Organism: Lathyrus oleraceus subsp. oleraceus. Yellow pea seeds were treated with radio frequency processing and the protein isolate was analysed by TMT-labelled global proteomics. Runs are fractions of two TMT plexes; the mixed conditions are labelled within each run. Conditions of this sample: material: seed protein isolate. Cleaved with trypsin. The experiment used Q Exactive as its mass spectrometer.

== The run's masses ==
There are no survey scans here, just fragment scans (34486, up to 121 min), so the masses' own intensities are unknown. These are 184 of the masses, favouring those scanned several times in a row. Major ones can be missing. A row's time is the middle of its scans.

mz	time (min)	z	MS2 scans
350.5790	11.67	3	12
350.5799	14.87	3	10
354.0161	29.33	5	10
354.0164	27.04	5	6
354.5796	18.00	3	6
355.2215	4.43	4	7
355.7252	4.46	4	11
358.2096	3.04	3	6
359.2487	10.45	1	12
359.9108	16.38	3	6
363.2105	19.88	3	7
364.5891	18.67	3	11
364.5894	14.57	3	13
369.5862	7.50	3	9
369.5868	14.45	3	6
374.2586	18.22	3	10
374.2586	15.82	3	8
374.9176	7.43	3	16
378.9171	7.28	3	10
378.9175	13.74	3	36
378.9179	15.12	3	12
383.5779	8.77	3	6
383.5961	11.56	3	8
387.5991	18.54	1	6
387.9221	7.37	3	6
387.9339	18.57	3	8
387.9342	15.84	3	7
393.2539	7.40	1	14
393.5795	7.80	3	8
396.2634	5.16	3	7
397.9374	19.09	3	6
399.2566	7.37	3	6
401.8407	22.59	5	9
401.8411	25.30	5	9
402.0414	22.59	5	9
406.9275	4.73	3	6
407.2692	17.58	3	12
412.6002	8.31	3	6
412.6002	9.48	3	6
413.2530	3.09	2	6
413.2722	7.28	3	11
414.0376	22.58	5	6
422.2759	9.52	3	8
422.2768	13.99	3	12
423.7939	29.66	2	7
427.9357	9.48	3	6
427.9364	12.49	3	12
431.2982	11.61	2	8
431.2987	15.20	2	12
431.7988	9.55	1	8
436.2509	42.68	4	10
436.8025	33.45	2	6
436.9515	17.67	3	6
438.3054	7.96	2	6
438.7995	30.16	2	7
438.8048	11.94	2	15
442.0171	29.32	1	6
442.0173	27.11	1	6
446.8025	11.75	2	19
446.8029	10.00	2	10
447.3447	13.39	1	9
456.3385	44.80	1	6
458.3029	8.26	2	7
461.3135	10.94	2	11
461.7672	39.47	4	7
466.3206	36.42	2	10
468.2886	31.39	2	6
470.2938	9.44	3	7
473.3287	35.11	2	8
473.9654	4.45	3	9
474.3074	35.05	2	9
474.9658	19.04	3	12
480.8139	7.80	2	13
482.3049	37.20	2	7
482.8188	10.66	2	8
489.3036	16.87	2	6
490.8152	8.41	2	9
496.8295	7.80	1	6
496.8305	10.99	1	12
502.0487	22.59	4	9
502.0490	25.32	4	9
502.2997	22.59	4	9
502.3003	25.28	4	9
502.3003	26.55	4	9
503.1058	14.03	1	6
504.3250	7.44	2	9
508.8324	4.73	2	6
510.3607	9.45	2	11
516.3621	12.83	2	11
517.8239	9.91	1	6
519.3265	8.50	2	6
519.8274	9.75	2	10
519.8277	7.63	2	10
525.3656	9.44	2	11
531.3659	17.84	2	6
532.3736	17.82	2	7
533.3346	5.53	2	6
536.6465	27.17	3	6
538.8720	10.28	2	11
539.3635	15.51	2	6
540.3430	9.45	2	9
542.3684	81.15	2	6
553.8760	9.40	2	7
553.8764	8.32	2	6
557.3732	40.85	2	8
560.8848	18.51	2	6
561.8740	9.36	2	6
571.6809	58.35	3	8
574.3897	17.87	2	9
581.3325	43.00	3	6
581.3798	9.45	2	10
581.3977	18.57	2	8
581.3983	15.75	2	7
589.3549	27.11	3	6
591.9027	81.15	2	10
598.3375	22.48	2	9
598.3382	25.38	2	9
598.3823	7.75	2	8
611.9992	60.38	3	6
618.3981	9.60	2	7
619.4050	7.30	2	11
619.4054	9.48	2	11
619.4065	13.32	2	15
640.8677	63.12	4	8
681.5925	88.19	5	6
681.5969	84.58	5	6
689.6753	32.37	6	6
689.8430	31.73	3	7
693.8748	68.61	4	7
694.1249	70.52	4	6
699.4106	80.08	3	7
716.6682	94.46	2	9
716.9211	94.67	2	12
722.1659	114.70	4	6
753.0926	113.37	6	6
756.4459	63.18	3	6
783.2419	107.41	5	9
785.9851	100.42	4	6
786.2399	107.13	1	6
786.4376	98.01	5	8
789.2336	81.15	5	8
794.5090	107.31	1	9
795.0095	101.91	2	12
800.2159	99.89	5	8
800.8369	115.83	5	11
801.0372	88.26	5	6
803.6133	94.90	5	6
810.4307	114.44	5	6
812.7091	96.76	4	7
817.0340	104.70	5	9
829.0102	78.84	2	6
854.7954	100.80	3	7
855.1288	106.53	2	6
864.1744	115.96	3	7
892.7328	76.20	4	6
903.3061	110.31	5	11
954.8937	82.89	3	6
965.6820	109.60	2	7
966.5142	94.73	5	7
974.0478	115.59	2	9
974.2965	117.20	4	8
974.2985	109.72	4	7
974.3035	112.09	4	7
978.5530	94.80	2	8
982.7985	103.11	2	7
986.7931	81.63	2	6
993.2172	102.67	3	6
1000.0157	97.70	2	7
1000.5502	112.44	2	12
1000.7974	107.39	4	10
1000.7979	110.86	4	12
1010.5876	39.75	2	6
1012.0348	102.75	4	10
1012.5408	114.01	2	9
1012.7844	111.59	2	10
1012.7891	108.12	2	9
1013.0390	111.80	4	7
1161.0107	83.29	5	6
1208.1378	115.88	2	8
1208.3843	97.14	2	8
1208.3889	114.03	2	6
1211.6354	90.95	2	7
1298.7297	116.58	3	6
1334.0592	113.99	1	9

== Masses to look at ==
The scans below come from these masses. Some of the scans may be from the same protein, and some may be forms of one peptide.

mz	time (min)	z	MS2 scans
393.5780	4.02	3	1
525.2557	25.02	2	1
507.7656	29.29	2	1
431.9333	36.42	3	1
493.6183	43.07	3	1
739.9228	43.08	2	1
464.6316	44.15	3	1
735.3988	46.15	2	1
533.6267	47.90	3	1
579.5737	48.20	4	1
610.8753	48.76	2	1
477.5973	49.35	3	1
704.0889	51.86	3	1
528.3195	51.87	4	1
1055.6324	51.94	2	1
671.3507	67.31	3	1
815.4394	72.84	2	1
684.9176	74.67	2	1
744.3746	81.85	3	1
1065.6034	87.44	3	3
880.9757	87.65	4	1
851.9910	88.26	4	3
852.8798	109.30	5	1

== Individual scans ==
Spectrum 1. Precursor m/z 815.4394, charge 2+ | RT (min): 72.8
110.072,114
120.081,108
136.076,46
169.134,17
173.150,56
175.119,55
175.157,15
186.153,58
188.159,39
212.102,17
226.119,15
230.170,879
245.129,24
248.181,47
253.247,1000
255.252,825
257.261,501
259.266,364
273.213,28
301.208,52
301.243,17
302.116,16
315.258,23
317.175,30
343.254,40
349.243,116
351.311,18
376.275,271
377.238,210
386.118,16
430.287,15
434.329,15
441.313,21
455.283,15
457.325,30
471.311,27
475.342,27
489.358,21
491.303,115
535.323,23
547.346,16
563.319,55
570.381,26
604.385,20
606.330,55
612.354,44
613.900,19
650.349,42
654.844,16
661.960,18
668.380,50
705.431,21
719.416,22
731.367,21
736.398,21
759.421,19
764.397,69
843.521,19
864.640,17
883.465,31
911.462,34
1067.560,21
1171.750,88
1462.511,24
Peak identities: 376.28 -> y1 +K[+229.1629]; 491.30 -> y2 +D; 606.33 -> y3 +D; 719.42 -> y4 +I; 1067.56 -> y7 +SNF; 377.24 -> b1 +[+229.1629]-F; 563.32 -> b2 +W; 650.35 -> b3 +S; 764.40 -> b4 +N; 911.46 -> b5 +F; 349.24 -> a1; 535.32 -> a2; 736.40 -> a4; 883.47 -> a5; 120.08 -> F immonium; 230.17 -> whole tag
Suggested sequence: [+229.1629]-FWSNFIDDK[+229.1629]
How sure: 99%
From: glutathione transferase (KIW84_076607, A0A9D4VYB3)

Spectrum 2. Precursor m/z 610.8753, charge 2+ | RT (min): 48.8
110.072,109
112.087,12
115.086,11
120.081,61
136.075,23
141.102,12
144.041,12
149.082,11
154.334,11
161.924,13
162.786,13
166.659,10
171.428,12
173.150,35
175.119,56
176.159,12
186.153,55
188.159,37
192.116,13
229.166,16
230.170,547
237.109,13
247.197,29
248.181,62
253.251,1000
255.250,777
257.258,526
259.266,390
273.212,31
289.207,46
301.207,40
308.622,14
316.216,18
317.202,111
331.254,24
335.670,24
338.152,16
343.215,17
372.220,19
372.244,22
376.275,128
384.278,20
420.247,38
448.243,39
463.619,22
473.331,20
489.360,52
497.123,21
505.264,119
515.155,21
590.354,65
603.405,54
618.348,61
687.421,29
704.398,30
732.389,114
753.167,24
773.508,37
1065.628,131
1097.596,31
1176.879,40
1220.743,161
Peak identities: 376.28 -> y1 +K[+229.1629]; 489.36 -> y2 +L; 603.41 -> y3 +N; 773.51 -> y5 +GI; 317.20 -> b1 +[+229.1629]-S; 448.24 -> b2 +M; 505.26 -> b3 +G; 618.35 -> b4 +I; 732.39 -> b5 +N; 289.21 -> a1; 420.25 -> a2; 590.35 -> a4; 704.40 -> a5; 1220.74 -> precursor; 230.17 -> whole tag
Suggested sequence: [+229.1629]-SMGINLK[+229.1629]
How sure: 90%
From: Chaperone protein ClpC, chloroplastic (P35100)

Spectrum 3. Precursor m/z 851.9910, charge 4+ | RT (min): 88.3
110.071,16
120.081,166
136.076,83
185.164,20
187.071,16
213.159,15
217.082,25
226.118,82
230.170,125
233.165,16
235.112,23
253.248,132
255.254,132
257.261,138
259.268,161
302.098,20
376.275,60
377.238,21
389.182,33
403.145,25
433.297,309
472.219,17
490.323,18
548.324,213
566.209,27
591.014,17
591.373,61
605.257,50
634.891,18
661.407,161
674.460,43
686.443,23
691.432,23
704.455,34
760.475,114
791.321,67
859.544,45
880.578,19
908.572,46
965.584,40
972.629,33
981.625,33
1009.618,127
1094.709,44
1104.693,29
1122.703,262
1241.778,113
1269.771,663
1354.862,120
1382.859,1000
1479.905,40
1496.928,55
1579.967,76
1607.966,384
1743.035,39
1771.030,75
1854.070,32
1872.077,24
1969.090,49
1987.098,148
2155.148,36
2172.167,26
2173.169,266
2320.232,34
Peak identities: -
Suggested sequence: no confident match

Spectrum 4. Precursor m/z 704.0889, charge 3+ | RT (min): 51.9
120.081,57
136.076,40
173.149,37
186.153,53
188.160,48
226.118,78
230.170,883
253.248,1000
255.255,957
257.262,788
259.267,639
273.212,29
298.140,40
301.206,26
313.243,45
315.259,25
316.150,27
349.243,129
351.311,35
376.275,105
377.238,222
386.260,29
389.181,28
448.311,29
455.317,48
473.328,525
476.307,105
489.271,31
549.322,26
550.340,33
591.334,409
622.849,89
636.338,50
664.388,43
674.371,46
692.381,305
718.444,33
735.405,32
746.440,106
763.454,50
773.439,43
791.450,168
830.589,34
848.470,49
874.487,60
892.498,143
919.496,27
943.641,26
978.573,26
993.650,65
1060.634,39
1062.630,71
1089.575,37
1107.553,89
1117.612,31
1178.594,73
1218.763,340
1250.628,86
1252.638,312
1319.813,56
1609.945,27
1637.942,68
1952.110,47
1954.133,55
Peak identities: 376.28 -> y1 +K[+229.1629]; 473.33 -> y2 +P; 830.59 -> y3 +K[+229.1629]; 993.65 -> y4 +Y; 1218.76 -> y6 +PQ; 1319.81 -> y7 +T; 377.24 -> b1 +[+229.1629]-F; 476.31 -> b2 +V; 591.33 -> b3 +D; 692.38 -> b4 +T; 791.45 -> b5 +V; 892.50 -> b6 +T; 1117.61 -> b8 +PQ; 1637.94 -> b10 +YK[+229.1629]; 455.32 -> y2-18; 674.37 -> b4-18; 773.44 -> b5-18; 874.49 -> b6-18; 349.24 -> a1; 448.31 -> a2; 664.39 -> a4; 763.45 -> a5; 1609.95 -> a10; 298.14 -> int. VDT-18; 316.15 -> int. VDT; 389.18 -> int. PQY; 746.44 -> int. PQYK[+229.1629]; 120.08 -> F immonium; 136.08 -> Y immonium; 230.17 -> whole tag
Suggested sequence: [+229.1629]-FVDTVTPQYK[+229.1629]PK[+229.1629]
How sure: 99%
From: ATP synthase subunit d, mitochondrial (KIW84_065019, A0A9D4WBT4)

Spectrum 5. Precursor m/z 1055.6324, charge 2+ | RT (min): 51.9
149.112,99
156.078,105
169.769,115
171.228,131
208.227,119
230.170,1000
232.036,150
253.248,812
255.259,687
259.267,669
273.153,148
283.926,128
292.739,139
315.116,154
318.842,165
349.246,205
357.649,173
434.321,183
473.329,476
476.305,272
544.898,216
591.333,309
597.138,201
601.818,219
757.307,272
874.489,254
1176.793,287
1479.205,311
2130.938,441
The same neutral mass as scan 4, in a different charge state and at about the same time. The peaks in common include that scan's b2, b3 and y2.
Peak identities: 473.33 -> y2 +PK[+229.1629]; 476.31 -> b2 +[+229.1629]-FV; 591.33 -> b3 +D; 874.49 -> b6-18; 349.25 -> a1; 230.17 -> whole tag
Suggested sequence: [+229.1629]-FVDTVTPQYK[+229.1629]PK[+229.1629]
How sure: 90%
From: ATP synthase subunit d, mitochondrial (KIW84_065019, A0A9D4WBT4)

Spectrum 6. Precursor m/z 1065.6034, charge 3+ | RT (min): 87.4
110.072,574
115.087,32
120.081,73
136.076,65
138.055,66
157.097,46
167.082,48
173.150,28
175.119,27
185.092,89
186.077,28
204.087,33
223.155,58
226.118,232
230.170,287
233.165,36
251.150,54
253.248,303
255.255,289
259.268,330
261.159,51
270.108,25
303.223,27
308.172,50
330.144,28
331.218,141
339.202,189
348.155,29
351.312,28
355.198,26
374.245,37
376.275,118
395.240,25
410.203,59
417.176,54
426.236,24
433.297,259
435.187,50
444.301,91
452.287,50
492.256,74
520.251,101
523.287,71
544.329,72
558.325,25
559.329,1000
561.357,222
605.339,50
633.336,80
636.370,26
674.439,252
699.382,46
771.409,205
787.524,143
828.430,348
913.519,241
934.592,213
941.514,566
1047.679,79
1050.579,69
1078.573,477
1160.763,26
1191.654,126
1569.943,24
Peak identities: -
Suggested sequence: no reliable match
Part of the spectrum fits: [+229.1629]-TIDPNGLHLPSYSPSPQLIFIIQGK[+229.1629], charge 3, m/z 1065.27; its peaks: 376.28 -> y1; 433.30 -> y2; 444.30 -> b2; 559.33 -> b3; 561.36 -> y3; 674.44 -> y4; 787.52 -> y5; 934.59 -> y6; 1047.68 -> y7; 1160.76 -> y8

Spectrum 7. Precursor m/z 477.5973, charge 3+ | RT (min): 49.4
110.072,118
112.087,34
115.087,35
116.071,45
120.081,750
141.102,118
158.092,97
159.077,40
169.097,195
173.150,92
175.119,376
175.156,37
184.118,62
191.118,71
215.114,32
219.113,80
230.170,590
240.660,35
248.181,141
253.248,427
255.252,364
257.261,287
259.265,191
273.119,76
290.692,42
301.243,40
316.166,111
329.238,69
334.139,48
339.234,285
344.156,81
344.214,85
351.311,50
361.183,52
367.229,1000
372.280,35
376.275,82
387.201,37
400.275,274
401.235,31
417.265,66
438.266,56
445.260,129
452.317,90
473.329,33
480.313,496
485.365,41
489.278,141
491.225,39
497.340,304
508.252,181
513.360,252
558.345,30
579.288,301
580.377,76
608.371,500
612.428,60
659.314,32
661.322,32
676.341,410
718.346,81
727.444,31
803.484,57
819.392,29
Peak identities: 175.12 -> y1 +R; 361.18 -> y3 +AD; 508.25 -> y4 +F; 579.29 -> y5 +A; 676.34 -> y6 +P; 367.23 -> b1 +[+229.1629]-H; 184.12 -> b1^2+; 480.31 -> b2 +L; 240.66 -> b2^2+; 608.37 -> b3 +Q; 158.09 -> y1-17; 273.12 -> y2-17; 344.16 -> y3-17; 491.23 -> y4-17; 659.31 -> y6-17; 339.23 -> a1; 452.32 -> a2; 580.38 -> a3; 141.10 -> int. PA-28; 169.10 -> int. PA; 191.12 -> int. AF-28; 219.11 -> int. AF; 316.17 -> int. FPA; 334.14 -> int. FAD; 387.20 -> int. PAFA; 110.07 -> H immonium; 112.09 -> R-17 immonium; 120.08 -> F immonium; 230.17 -> whole tag
Suggested sequence: [+229.1629]-HLQFPAFADR
How sure: 99%
From: Isocitrate dehydrogenase (NAD(+)) idh1 (KIW84_043148, A0A9D5ANQ3)
Likely interfering peptide: [+229.1629]-VALVTGGDSGIGR, charge 3, m/z 477.61; its peaks: 400.28 -> b2; 489.28 -> y5; 513.36 -> b3; 612.43 -> b4; 661.32 -> y7; 718.35 -> y8; 819.39 -> y9

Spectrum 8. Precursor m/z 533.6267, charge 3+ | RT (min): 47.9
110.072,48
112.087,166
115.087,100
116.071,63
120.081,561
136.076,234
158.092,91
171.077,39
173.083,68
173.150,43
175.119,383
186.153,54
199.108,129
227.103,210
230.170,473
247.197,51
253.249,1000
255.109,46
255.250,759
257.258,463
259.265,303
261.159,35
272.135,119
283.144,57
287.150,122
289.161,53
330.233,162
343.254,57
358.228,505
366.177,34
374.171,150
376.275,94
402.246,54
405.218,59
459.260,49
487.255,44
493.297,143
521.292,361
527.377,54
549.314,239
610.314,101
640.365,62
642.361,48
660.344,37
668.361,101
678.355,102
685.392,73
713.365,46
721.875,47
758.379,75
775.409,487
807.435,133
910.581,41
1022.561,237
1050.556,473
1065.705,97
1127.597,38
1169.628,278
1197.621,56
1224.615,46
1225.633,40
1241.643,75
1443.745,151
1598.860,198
Peak identities: 175.12 -> y1 +R; 289.16 -> y2 +N; 402.25 -> y3 +L; 549.31 -> y4 +F; 678.36 -> y5 +E; 775.41 -> y6 +P; 1241.64 -> y9 +YFR; 358.23 -> b1 +[+229.1629]-Q; 521.29 -> b2 +Y; 668.36 -> b3 +F; 1050.56 -> b6 +RPE; 1197.62 -> b7 +F; 158.09 -> y1-17; 272.14 -> y2-17; 660.34 -> y5-18; 758.38 -> y6-17; 1224.62 -> y9-17; 807.44 -> b4-17; 330.23 -> a1; 493.30 -> a2; 640.37 -> a3; 1022.56 -> a6; 1169.63 -> a7; 1598.86 -> precursor; 199.11 -> int. PE-28; 227.10 -> int. PE; 261.16 -> int. FL; 374.17 -> int. PEF; 487.26 -> int. PEFL; 112.09 -> R-17 immonium; 120.08 -> F immonium; 136.08 -> Y immonium; 230.17 -> whole tag
Suggested sequence: [+229.1629]-QYFRPEFLNR
How sure: 99%
From: Chaperone protein ClpC, chloroplastic (P35100)

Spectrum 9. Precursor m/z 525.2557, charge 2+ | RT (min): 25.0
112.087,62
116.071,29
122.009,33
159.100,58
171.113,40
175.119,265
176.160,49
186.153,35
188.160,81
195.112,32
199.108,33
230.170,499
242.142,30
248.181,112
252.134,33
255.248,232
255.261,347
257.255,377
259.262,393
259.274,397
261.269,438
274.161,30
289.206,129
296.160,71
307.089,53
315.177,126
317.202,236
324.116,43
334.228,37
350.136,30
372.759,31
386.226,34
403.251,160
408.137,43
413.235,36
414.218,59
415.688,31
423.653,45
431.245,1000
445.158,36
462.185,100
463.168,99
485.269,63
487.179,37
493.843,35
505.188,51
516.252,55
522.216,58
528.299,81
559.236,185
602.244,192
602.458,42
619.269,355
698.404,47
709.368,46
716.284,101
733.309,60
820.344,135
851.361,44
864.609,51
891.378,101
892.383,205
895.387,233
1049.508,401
Peak identities: 175.12 -> y1 +R; 324.12 -> y2 +C[+45.9877]; 522.22 -> y4 +PT; 619.27 -> y5 +P; 733.31 -> y6 +N; 317.20 -> b1 +[+229.1629]-S; 431.25 -> b2 +N; 528.30 -> b3 +P; 307.09 -> y2-17; 408.14 -> y3-17; 505.19 -> y4-17; 602.24 -> y5-17; 716.28 -> y6-17; 413.24 -> b2-18; 414.22 -> b2-17; 709.37 -> b5-17; 289.21 -> a1; 403.25 -> a2; 516.25 -> precursor-18^2+; 1049.51 -> precursor; 296.16 -> int. PPT; 445.16 -> int. PPTC[+45.9877]; 112.09 -> R-17 immonium; 230.17 -> whole tag
Suggested sequence: [+229.1629]-SNPPTC[+45.9877]R
How sure: 90%
From: Seed trypsin/chymotrypsin inhibitor IVA (TI1236, Q41065) (or a close relative)

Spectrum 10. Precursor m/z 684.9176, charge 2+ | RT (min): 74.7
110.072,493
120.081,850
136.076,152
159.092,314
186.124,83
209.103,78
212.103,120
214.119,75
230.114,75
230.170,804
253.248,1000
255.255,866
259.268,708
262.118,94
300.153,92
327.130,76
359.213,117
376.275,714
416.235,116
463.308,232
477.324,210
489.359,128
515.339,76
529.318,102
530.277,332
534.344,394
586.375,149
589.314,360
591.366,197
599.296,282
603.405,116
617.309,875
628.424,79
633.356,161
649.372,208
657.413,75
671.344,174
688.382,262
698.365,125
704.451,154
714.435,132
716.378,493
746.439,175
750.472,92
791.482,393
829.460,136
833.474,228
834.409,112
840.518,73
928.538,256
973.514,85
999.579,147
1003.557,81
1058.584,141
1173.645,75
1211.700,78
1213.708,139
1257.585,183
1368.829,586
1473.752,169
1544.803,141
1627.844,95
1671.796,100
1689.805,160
Peak identities: 376.28 -> y1 +K[+229.1629]; 840.52 -> y5; 359.21 -> b1 +[+229.1629]-E; 416.24 -> b2 +G; 529.32 -> b3 +L; 1368.83 -> precursor; 120.08 -> F immonium; 230.17 -> whole tag
Suggested sequence: [+229.1629]-EGLLGFFK[+229.1629]
How sure: 90%
From: glutathione transferase (KIW84_076607, A0A9D4VYB3)
Likely interfering peptide: [+229.1629]-VVSAAGWTATHYATQLTVDGTK[+229.1629], charge 4, m/z 684.62; its peaks: 477.32 -> y2; 515.34 -> b3; 534.34 -> y3; 586.38 -> b4; 649.37 -> y4; 657.41 -> b5; 714.44 -> b6; 1173.65 -> b10; 1544.80 -> b13

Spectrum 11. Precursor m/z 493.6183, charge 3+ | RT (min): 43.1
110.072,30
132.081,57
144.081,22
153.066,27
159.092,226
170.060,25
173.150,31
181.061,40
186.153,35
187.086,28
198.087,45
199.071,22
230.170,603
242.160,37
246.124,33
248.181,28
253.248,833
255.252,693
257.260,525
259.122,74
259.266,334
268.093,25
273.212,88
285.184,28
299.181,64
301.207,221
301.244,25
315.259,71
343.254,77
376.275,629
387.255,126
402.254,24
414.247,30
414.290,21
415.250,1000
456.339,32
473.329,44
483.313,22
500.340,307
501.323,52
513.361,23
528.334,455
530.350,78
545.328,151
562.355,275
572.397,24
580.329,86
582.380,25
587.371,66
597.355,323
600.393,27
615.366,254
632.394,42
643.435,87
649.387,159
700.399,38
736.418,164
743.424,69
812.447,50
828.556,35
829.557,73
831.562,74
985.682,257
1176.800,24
Peak identities: 376.28 -> y1 +K[+229.1629]; 562.36 -> y2 +W; 649.39 -> y3 +S; 736.42 -> y4 +S; 301.21 -> b1 +[+229.1629]-A; 415.25 -> b2 +N; 528.33 -> b3 +L; 615.37 -> b4 +S; 743.42 -> b5 +Q; 545.33 -> y2-17; 597.36 -> b4-18; 812.45 -> b6-18; 273.21 -> a1; 387.26 -> a2; 500.34 -> a3; 587.37 -> a4; 159.09 -> W immonium; 230.17 -> whole tag
Suggested sequence: [+229.1629]-ANLSQSSWK[+229.1629]
How sure: 99%
From: Protein LURP-one-related 15 (KIW84_060722, A0A9D5A5K7)

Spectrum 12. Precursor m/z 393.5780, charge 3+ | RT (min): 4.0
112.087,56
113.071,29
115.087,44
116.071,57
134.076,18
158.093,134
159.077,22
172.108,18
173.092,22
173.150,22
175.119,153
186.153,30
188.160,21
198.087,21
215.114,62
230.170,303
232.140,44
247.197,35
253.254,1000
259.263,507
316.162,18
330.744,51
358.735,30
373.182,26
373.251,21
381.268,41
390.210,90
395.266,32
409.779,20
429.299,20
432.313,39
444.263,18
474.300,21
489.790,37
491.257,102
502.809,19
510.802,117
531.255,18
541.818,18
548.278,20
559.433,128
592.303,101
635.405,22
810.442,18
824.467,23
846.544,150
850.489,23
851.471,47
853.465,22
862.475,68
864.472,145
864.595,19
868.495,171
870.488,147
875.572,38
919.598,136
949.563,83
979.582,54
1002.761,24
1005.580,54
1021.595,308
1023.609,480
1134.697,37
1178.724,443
Peak identities: 175.12 -> y1 +R; 232.14 -> y2 +G; 390.21 -> y4 +GT; 491.26 -> y5 +T; 592.30 -> y6 +T; 395.27 -> b3^2+ +[+229.1629]-K[+229.1629]TT; 846.54 -> b4 +G; 474.30 -> b5^2+ +T; 502.81 -> b6^2+ +G; 158.09 -> y1-17; 215.11 -> y2-17; 316.16 -> y3-17; 373.18 -> y4-17; 559.43 -> a1; 1178.72 -> precursor; 112.09 -> R-17 immonium; 230.17 -> whole tag
Suggested sequence: [+229.1629]-K[+229.1629]TTGTGR
How sure: 90%
From: Ribosomal protein L37 (KIW84_058215, A0A9D5APY5)

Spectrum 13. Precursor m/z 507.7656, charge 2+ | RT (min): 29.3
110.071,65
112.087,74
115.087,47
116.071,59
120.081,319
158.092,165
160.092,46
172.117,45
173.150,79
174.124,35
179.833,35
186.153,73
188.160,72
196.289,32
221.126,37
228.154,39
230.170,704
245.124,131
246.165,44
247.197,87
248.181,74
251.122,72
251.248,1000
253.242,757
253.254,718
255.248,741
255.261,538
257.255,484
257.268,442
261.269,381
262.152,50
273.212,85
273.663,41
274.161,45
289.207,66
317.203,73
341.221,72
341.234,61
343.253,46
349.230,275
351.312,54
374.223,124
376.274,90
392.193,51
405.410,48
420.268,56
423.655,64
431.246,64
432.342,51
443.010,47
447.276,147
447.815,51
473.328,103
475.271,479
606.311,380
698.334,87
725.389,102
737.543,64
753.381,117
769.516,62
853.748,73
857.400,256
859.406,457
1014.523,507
Peak identities: 262.15 -> y2 +SR; 698.33 -> y6; 317.20 -> b1 +[+229.1629]-S; 374.22 -> b2 +G; 475.27 -> b3 +T; 606.31 -> b4 +M; 753.38 -> b5 +F; 158.09 -> y1-17; 245.12 -> y2-17; 392.19 -> y3-17; 289.21 -> a1; 447.28 -> a3; 725.39 -> a5; 1014.52 -> precursor; 112.09 -> R-17 immonium; 120.08 -> F immonium; 230.17 -> whole tag
Suggested sequence: [+229.1629]-SGTMFSR
How sure: 95%
From: Protein LURP-one-related 15 (KIW84_060722, A0A9D5A5K7)

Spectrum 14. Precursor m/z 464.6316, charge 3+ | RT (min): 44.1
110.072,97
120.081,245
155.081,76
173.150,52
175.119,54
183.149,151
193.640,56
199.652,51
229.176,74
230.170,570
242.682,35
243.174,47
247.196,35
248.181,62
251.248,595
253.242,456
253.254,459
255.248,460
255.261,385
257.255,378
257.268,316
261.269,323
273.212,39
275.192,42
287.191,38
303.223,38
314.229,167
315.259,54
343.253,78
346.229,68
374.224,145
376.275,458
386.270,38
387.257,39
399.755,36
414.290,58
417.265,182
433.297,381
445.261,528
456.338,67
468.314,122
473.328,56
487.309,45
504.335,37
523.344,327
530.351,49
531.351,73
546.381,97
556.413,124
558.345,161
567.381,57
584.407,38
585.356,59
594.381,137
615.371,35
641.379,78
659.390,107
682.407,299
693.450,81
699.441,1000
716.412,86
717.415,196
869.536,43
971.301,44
Peak identities: 376.28 -> y1 +K[+229.1629]; 523.34 -> y2 +F; 594.38 -> y3 +A; 693.45 -> y4 +V; 386.27 -> b1 +[+229.1629]-R; 193.64 -> b1^2+; 243.17 -> b2^2+ +V; 584.41 -> b3 +V; 699.44 -> b4 +D; 399.76 -> b5^2+ +V; 869.54 -> b6 +A; 468.31 -> b2-17; 567.38 -> b3-17; 682.41 -> b4-17; 556.41 -> a3; 120.08 -> F immonium; 230.17 -> whole tag
Suggested sequence: [+229.1629]-RVVDVAFK[+229.1629]
How sure: 99%
From: ATP synthase subunit d, mitochondrial (KIW84_065019, A0A9D4WBT4)

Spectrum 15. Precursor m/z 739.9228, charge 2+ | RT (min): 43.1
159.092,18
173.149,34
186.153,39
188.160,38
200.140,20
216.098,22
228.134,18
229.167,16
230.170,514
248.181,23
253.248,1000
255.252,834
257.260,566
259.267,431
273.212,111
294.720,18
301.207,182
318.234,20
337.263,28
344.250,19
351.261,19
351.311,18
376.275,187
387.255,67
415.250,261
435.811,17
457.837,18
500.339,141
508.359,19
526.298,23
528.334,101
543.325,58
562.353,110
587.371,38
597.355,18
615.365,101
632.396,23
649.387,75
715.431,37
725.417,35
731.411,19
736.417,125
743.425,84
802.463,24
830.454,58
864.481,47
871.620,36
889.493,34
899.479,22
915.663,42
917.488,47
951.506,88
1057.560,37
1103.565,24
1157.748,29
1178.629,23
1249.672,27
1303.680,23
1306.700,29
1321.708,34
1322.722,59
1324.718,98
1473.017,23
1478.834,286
Same neutral mass as scan 11, in a different charge state and at about the same time. Recurring here: that scan's b2, b3, b4, b5, y1, y2, y3 and y4.
Peak identities: 376.28 -> y1 +K[+229.1629]; 562.35 -> y2 +W; 649.39 -> y3 +S; 736.42 -> y4 +S; 864.48 -> y5 +Q; 951.51 -> y6 +S; 1178.63 -> y8 +NL; 301.21 -> b1 +[+229.1629]-A; 415.25 -> b2 +N; 528.33 -> b3 +L; 615.37 -> b4 +S; 743.43 -> b5 +Q; 830.45 -> b6 +S; 917.49 -> b7 +S; 1103.57 -> b8 +W; 597.36 -> b4-18; 725.42 -> b5-18; 899.48 -> b7-18; 273.21 -> a1; 387.26 -> a2; 500.34 -> a3; 587.37 -> a4; 715.43 -> a5; 802.46 -> a6; 889.49 -> a7; 731.41 -> precursor-17^2+; 1478.83 -> precursor; 159.09 -> W immonium; 230.17 -> whole tag
Suggested sequence: [+229.1629]-ANLSQSSWK[+229.1629]
How sure: 99%
From: Protein LURP-one-related 15 (KIW84_060722, A0A9D5A5K7)

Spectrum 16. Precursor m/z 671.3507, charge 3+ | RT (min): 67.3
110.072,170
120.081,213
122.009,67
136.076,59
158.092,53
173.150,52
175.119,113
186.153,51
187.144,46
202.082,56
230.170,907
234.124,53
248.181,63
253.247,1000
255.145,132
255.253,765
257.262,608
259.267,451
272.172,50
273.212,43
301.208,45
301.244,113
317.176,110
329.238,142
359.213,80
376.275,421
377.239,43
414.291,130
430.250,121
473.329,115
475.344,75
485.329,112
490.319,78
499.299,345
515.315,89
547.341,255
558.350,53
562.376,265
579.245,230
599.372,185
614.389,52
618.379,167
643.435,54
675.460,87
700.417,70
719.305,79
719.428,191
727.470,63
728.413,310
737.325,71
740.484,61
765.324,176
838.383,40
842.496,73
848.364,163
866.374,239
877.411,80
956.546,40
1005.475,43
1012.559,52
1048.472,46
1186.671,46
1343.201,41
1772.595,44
Peak identities: 376.28 -> y1 +K[+229.1629]; 490.32 -> y2 +N; 547.34 -> y3 +G; 618.38 -> y4 +A; 719.43 -> y5 +T; 359.21 -> b1 +[+229.1629]-E; 430.25 -> b2 +A; 579.25 -> b3 +C[+45.9877]; 765.32 -> b4 +W; 866.37 -> b5 +T; 848.36 -> b5-18; 1048.47 -> b7-18; 838.38 -> a5; 230.17 -> whole tag
Suggested sequence: [+229.1629]-EAC[+45.9877]WTISNITAGNK[+229.1629]
How sure: 90%
From: Importin subunit alpha (KIW84_014366, A0A9D5BN01)

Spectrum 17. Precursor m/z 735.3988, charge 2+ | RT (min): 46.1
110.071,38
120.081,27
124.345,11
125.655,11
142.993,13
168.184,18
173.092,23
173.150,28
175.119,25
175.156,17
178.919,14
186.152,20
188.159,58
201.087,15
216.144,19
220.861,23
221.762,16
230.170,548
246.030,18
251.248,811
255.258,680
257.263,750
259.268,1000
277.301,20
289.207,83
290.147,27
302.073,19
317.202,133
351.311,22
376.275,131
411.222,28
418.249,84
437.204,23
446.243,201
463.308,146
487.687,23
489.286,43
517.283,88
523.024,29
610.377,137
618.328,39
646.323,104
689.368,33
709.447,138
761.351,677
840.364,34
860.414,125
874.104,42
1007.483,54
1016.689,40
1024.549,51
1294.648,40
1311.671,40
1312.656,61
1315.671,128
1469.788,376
Peak identities: 376.28 -> y1 +K[+229.1629]; 463.31 -> y2 +S; 610.38 -> y3 +F; 709.45 -> y4 +V; 1024.55 -> y7 +AED; 317.20 -> b1 +[+229.1629]-S; 446.24 -> b2 +E; 517.28 -> b3 +A; 646.32 -> b4 +E; 761.35 -> b5 +D; 860.41 -> b6 +V; 1007.48 -> b7 +F; 289.21 -> a1; 418.25 -> a2; 489.29 -> a3; 618.33 -> a4; 1469.79 -> precursor; 120.08 -> F immonium; 230.17 -> whole tag
Suggested sequence: [+229.1629]-SEAEDVFSK[+229.1629]
How sure: 99%
From: Albumin-1 E (P62930)

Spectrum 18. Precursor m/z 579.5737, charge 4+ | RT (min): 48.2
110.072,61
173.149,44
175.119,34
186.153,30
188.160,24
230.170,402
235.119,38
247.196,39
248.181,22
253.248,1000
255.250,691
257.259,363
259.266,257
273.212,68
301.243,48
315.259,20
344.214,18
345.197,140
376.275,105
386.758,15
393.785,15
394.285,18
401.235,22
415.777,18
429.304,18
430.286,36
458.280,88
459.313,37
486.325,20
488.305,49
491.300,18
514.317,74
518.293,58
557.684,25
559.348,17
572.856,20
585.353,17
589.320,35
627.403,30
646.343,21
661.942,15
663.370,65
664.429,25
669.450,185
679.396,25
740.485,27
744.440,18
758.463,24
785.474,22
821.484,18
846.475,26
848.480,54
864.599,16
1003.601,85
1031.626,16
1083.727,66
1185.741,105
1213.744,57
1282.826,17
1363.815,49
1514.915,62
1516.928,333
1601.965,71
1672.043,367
Peak identities: 175.12 -> y1 +R; 344.21 -> b1 +[+229.1629]-N; 401.24 -> b2 +G; 514.32 -> b3 +L; 627.40 -> b4 +L; 740.49 -> b5 +L; 486.33 -> a3; 110.07 -> H immonium; 230.17 -> whole tag
Suggested sequence: [+229.1629]-NGLLLPHTTTDQELQHLR
How sure: 90%
From: Eukaryotic translation initiation factor 6 (EIF6, A0A9D5BJV4)

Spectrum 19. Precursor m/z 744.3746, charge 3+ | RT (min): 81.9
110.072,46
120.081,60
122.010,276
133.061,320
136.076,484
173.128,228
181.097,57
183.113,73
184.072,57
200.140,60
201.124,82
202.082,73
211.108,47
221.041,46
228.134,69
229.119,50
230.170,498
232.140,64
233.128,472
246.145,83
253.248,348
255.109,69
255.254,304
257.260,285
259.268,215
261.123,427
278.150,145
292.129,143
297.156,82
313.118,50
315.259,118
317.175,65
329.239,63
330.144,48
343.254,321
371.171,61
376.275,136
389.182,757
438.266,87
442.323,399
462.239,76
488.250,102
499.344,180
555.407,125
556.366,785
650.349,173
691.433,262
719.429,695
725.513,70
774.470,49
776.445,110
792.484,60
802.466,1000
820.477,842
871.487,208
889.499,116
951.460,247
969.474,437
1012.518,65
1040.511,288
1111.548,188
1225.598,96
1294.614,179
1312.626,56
Peak identities: -
Suggested sequence: none found

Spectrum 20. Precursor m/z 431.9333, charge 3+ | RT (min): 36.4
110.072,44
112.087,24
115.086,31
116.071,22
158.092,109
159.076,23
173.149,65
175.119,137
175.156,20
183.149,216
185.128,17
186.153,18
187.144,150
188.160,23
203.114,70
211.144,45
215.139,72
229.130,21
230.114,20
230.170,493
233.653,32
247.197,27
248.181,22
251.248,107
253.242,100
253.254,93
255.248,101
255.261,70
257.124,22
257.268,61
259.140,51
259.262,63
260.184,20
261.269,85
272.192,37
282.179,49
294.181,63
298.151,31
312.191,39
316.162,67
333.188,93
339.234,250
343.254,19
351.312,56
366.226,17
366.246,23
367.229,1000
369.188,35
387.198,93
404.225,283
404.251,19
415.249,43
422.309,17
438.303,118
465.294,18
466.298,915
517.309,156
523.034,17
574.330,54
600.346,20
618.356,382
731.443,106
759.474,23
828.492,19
Peak identities: 175.12 -> y1 +R; 333.19 -> y3 +GT; 404.23 -> y4 +A; 517.31 -> y5 +I; 618.36 -> y6 +T; 731.44 -> y7 +I; 366.23 -> y7^2+; 828.49 -> y8 +P; 367.23 -> b1 +[+229.1629]-H; 466.30 -> b2 +V; 233.65 -> b2^2+; 282.18 -> b3^2+ +P; 158.09 -> y1-17; 259.14 -> y2-17; 316.16 -> y3-17; 387.20 -> y4-17; 600.35 -> y6-18; 759.47 -> b5-18; 339.23 -> a1; 438.30 -> a2; 159.08 -> int. GT; 183.15 -> int. PI-28; 185.13 -> int. IA; 187.14 -> int. IT-28; 211.14 -> int. PI; 215.14 -> int. IT; 230.11 -> int. AGT; 294.18 -> int. PIT-18; 312.19 -> int. PIT; 110.07 -> H immonium; 112.09 -> R-17 immonium; 230.17 -> whole tag
Suggested sequence: [+229.1629]-HVPITIAGTR
How sure: 99%
From: 4-hydroxy-4-methyl-2-oxoglutarate aldolase (KIW84_033423, A0A9D4XWV6)

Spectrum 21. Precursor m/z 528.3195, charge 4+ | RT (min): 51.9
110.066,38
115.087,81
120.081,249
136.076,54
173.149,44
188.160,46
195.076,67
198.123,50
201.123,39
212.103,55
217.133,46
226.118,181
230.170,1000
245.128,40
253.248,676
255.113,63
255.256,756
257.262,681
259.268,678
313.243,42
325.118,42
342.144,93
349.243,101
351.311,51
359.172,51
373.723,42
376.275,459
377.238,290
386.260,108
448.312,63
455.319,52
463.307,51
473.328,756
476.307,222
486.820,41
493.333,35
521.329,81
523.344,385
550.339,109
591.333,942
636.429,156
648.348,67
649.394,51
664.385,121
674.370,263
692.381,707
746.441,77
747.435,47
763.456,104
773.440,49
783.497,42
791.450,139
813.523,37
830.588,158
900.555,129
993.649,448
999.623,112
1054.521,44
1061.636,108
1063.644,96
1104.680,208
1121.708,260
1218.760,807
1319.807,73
Same neutral mass as scan 5, in a different charge state and at about the same time. The peaks in common include scan 5's b2, b3 and y2.
Peak identities: 376.28 -> y1 +K[+229.1629]; 473.33 -> y2 +P; 830.59 -> y3 +K[+229.1629]; 993.65 -> y4 +Y; 1121.71 -> y5 +Q; 1218.76 -> y6 +P; 1319.81 -> y7 +T; 377.24 -> b1 +[+229.1629]-F; 476.31 -> b2 +V; 591.33 -> b3 +D; 692.38 -> b4 +T; 791.45 -> b5 +V; 455.32 -> y2-18; 1104.68 -> y5-17; 674.37 -> b4-18; 773.44 -> b5-18; 349.24 -> a1; 448.31 -> a2; 664.39 -> a4; 763.46 -> a5; 198.12 -> int. PQ-28; 201.12 -> int. TV; 226.12 -> int. PQ; 493.33 -> int. YK[+229.1629]-28; 521.33 -> int. YK[+229.1629]; 746.44 -> int. PQYK[+229.1629]; 120.08 -> F immonium; 136.08 -> Y immonium; 230.17 -> whole tag
Suggested sequence: [+229.1629]-FVDTVTPQYK[+229.1629]PK[+229.1629]
How sure: 99%
From: ATP synthase subunit d, mitochondrial (KIW84_065019, A0A9D4WBT4)

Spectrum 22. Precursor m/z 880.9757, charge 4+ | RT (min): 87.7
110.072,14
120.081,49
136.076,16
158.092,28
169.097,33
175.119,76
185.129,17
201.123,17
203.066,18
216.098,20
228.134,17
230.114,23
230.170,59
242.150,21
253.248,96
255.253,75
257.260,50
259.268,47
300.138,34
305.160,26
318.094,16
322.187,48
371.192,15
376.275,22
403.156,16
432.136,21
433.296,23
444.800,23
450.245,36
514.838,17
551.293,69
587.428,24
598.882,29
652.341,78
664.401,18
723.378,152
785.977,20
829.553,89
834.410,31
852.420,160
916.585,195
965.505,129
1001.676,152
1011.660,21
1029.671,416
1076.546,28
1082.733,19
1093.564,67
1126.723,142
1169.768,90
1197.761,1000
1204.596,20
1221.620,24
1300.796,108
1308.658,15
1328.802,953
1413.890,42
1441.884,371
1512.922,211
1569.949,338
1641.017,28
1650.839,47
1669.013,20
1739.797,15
Peak identities: 175.12 -> y1 +R; 322.19 -> y2 +F; 450.25 -> y3 +Q; 551.29 -> y4 +T; 652.34 -> y5 +T; 723.38 -> y6 +A; 852.42 -> y7 +E; 965.51 -> y8 +L; 1093.56 -> y9 +Q; 1221.62 -> y10 +Q; 1308.66 -> y11 +S; 1739.80 -> y15; 587.43 -> b1 +[+229.1629]-K[+229.1629]; 829.55 -> b3 +LE; 916.59 -> b4 +S; 1029.67 -> b5 +L; 1126.72 -> b6 +P; 1197.76 -> b7 +A; 1328.80 -> b8 +M; 1441.88 -> b9 +I; 1512.92 -> b10 +A; 1569.95 -> b11 +G; 1669.01 -> b12 +V; 158.09 -> y1-17; 305.16 -> y2-17; 834.41 -> y7-18; 1076.55 -> y9-17; 1204.60 -> y10-17; 1011.66 -> b5-18; 1001.68 -> a5; 1169.77 -> a7; 1413.89 -> a9; 1641.02 -> a12; 169.10 -> int. PA; 185.13 -> int. IA; 201.12 -> int. SL; 203.07 -> int. SD; 216.10 -> int. SQ; 228.13 -> int. AGV; 230.11 -> int. TQ; 242.15 -> int. QL; 300.14 -> int. PAM; 318.09 -> int. SDD; 371.19 -> int. QLE; 432.14 -> int. SDDN; 120.08 -> F immonium; 230.17 -> whole tag
Suggested sequence: [+229.1629]-K[+229.1629]LESLPAMIAGVLSDDNSQQLEATTQFR
How sure: 99%
From: Importin subunit alpha (KIW84_014366, A0A9D5BN01)

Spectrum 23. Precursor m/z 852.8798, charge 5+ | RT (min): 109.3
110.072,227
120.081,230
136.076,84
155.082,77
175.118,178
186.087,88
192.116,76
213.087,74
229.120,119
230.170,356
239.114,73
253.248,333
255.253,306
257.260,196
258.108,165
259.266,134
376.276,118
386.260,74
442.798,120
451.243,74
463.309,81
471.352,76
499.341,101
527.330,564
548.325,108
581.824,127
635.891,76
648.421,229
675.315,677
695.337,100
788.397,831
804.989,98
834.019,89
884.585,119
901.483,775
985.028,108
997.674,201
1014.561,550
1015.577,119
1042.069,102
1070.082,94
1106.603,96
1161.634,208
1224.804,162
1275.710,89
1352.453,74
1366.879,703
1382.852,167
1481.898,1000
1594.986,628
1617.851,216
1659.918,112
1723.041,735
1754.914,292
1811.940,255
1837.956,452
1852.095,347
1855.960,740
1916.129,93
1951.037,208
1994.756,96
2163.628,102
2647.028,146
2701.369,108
Peak identities: 175.12 -> y1 +R; 527.33 -> y5; 884.59 -> y6 +K[+229.1629]; 442.80 -> y6^2+; 997.67 -> y7 +L; 499.34 -> y7^2+; 1224.80 -> y9 +NI; 648.42 -> y10^2+ +A; 1366.88 -> y11 +A; 1481.90 -> y12 +D; 1594.99 -> y13 +I; 1723.04 -> y15 +GA; 1852.10 -> y16 +E; 675.32 -> b4; 788.40 -> b5 +I; 901.48 -> b6 +I; 1014.56 -> b7 +L; 1161.63 -> b8 +F; 1617.85 -> b12; 1754.91 -> b13 +H; 1855.96 -> b14 +T; 985.03 -> b15^2+ +L; 1070.08 -> b17^2+ +IG; 1837.96 -> b14-18; 1951.04 -> b15-18; 186.09 -> int. AN; 229.12 -> int. DI; 239.11 -> int. HT; 258.11 -> int. AEG; 471.35 -> int. LK[+229.1629]; 110.07 -> H immonium; 120.08 -> F immonium; 230.17 -> whole tag
Suggested sequence: [+229.1629]-QSDDIILFIDEVHTLIGAGAAEGAIDAANILK[+229.1629]PALAR
How sure: 99%
From: Chaperone protein ClpC, chloroplastic (P35100)

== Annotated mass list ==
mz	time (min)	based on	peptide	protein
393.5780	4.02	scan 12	[+229.1629]-K[+229.1629]TTGTGR	Ribosomal protein L37 (A0A9D5APY5)
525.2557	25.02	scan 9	[+229.1629]-SNPPTC[+45.9877]R	TI1236 (or a close relative)
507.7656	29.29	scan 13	[+229.1629]-SGTMFSR	Protein LURP-one-related 15 (A0A9D5A5K7)
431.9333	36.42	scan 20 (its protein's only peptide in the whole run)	[+229.1629]-HVPITIAGTR	4-hydroxy-4-methyl-2-oxoglutarate aldolase (A0A9D4XWV6) (rests on one peptide)
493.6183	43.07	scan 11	[+229.1629]-ANLSQSSWK[+229.1629]	Protein LURP-one-related 15 (A0A9D5A5K7)
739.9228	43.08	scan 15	[+229.1629]-ANLSQSSWK[+229.1629]	Protein LURP-one-related 15 (A0A9D5A5K7)
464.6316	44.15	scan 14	[+229.1629]-RVVDVAFK[+229.1629]	ATP synthase subunit d, mitochondrial (A0A9D4WBT4)
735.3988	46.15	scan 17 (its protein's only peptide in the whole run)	[+229.1629]-SEAEDVFSK[+229.1629]	Albumin-1 E (P62930) (rests on one peptide)
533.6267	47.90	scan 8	[+229.1629]-QYFRPEFLNR	Chaperone protein ClpC, chloroplastic (P35100)
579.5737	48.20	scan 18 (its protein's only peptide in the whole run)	[+229.1629]-NGLLLPHTTTDQELQHLR	EIF6 (rests on one peptide)
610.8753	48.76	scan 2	[+229.1629]-SMGINLK[+229.1629]	Chaperone protein ClpC, chloroplastic (P35100)
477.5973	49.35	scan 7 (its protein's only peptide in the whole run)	[+229.1629]-HLQFPAFADR	Isocitrate dehydrogenase (NAD(+)) idh1 (A0A9D5ANQ3) (rests on one peptide)
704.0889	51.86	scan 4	[+229.1629]-FVDTVTPQYK[+229.1629]PK[+229.1629]	ATP synthase subunit d, mitochondrial (A0A9D4WBT4)
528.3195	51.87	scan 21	[+229.1629]-FVDTVTPQYK[+229.1629]PK[+229.1629]	ATP synthase subunit d, mitochondrial (A0A9D4WBT4)
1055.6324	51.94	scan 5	[+229.1629]-FVDTVTPQYK[+229.1629]PK[+229.1629]	ATP synthase subunit d, mitochondrial (A0A9D4WBT4)
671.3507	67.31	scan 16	[+229.1629]-EAC[+45.9877]WTISNITAGNK[+229.1629]	Importin subunit alpha (A0A9D5BN01)
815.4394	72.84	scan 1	[+229.1629]-FWSNFIDDK[+229.1629]	glutathione transferase (A0A9D4VYB3)
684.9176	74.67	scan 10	[+229.1629]-EGLLGFFK[+229.1629]	glutathione transferase (A0A9D4VYB3)
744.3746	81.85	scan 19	not assigned	-
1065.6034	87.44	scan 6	not assigned	-
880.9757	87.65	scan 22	[+229.1629]-K[+229.1629]LESLPAMIAGVLSDDNSQQLEATTQFR	Importin subunit alpha (A0A9D5BN01)
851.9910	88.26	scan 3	not assigned	-
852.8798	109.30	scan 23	[+229.1629]-QSDDIILFIDEVHTLIGAGAAEGAIDAANILK[+229.1629]PALAR	Chaperone protein ClpC, chloroplastic (P35100)

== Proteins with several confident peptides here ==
- Scans 1 and 10: 2 peptides of glutathione transferase (KIW84_076607, A0A9D4VYB3). These scans cover residues 101-109 and 209-216 of its 226 residues.
- Scans 2, 8 and 23: 3 peptides of Chaperone protein ClpC, chloroplastic (P35100). These scans cover residues 141-147, 362-398 and 796-805 of its 922 residues.
- Scans 4, 5, 14 and 21: 2 peptides of ATP synthase subunit d, mitochondrial (KIW84_065019, A0A9D4WBT4). These scans cover residues 7-14 and 110-121 of its 187 residues.
- Scans 11, 13 and 15: 2 peptides of Protein LURP-one-related 15 (KIW84_060722, A0A9D5A5K7). These scans cover residues 137-145 and 162-168 of its 192 residues.
- Scans 16 and 22: 2 peptides of Importin subunit alpha (KIW84_014366, A0A9D5BN01). These scans cover residues 70-97 and 346-359 of its 529 residues.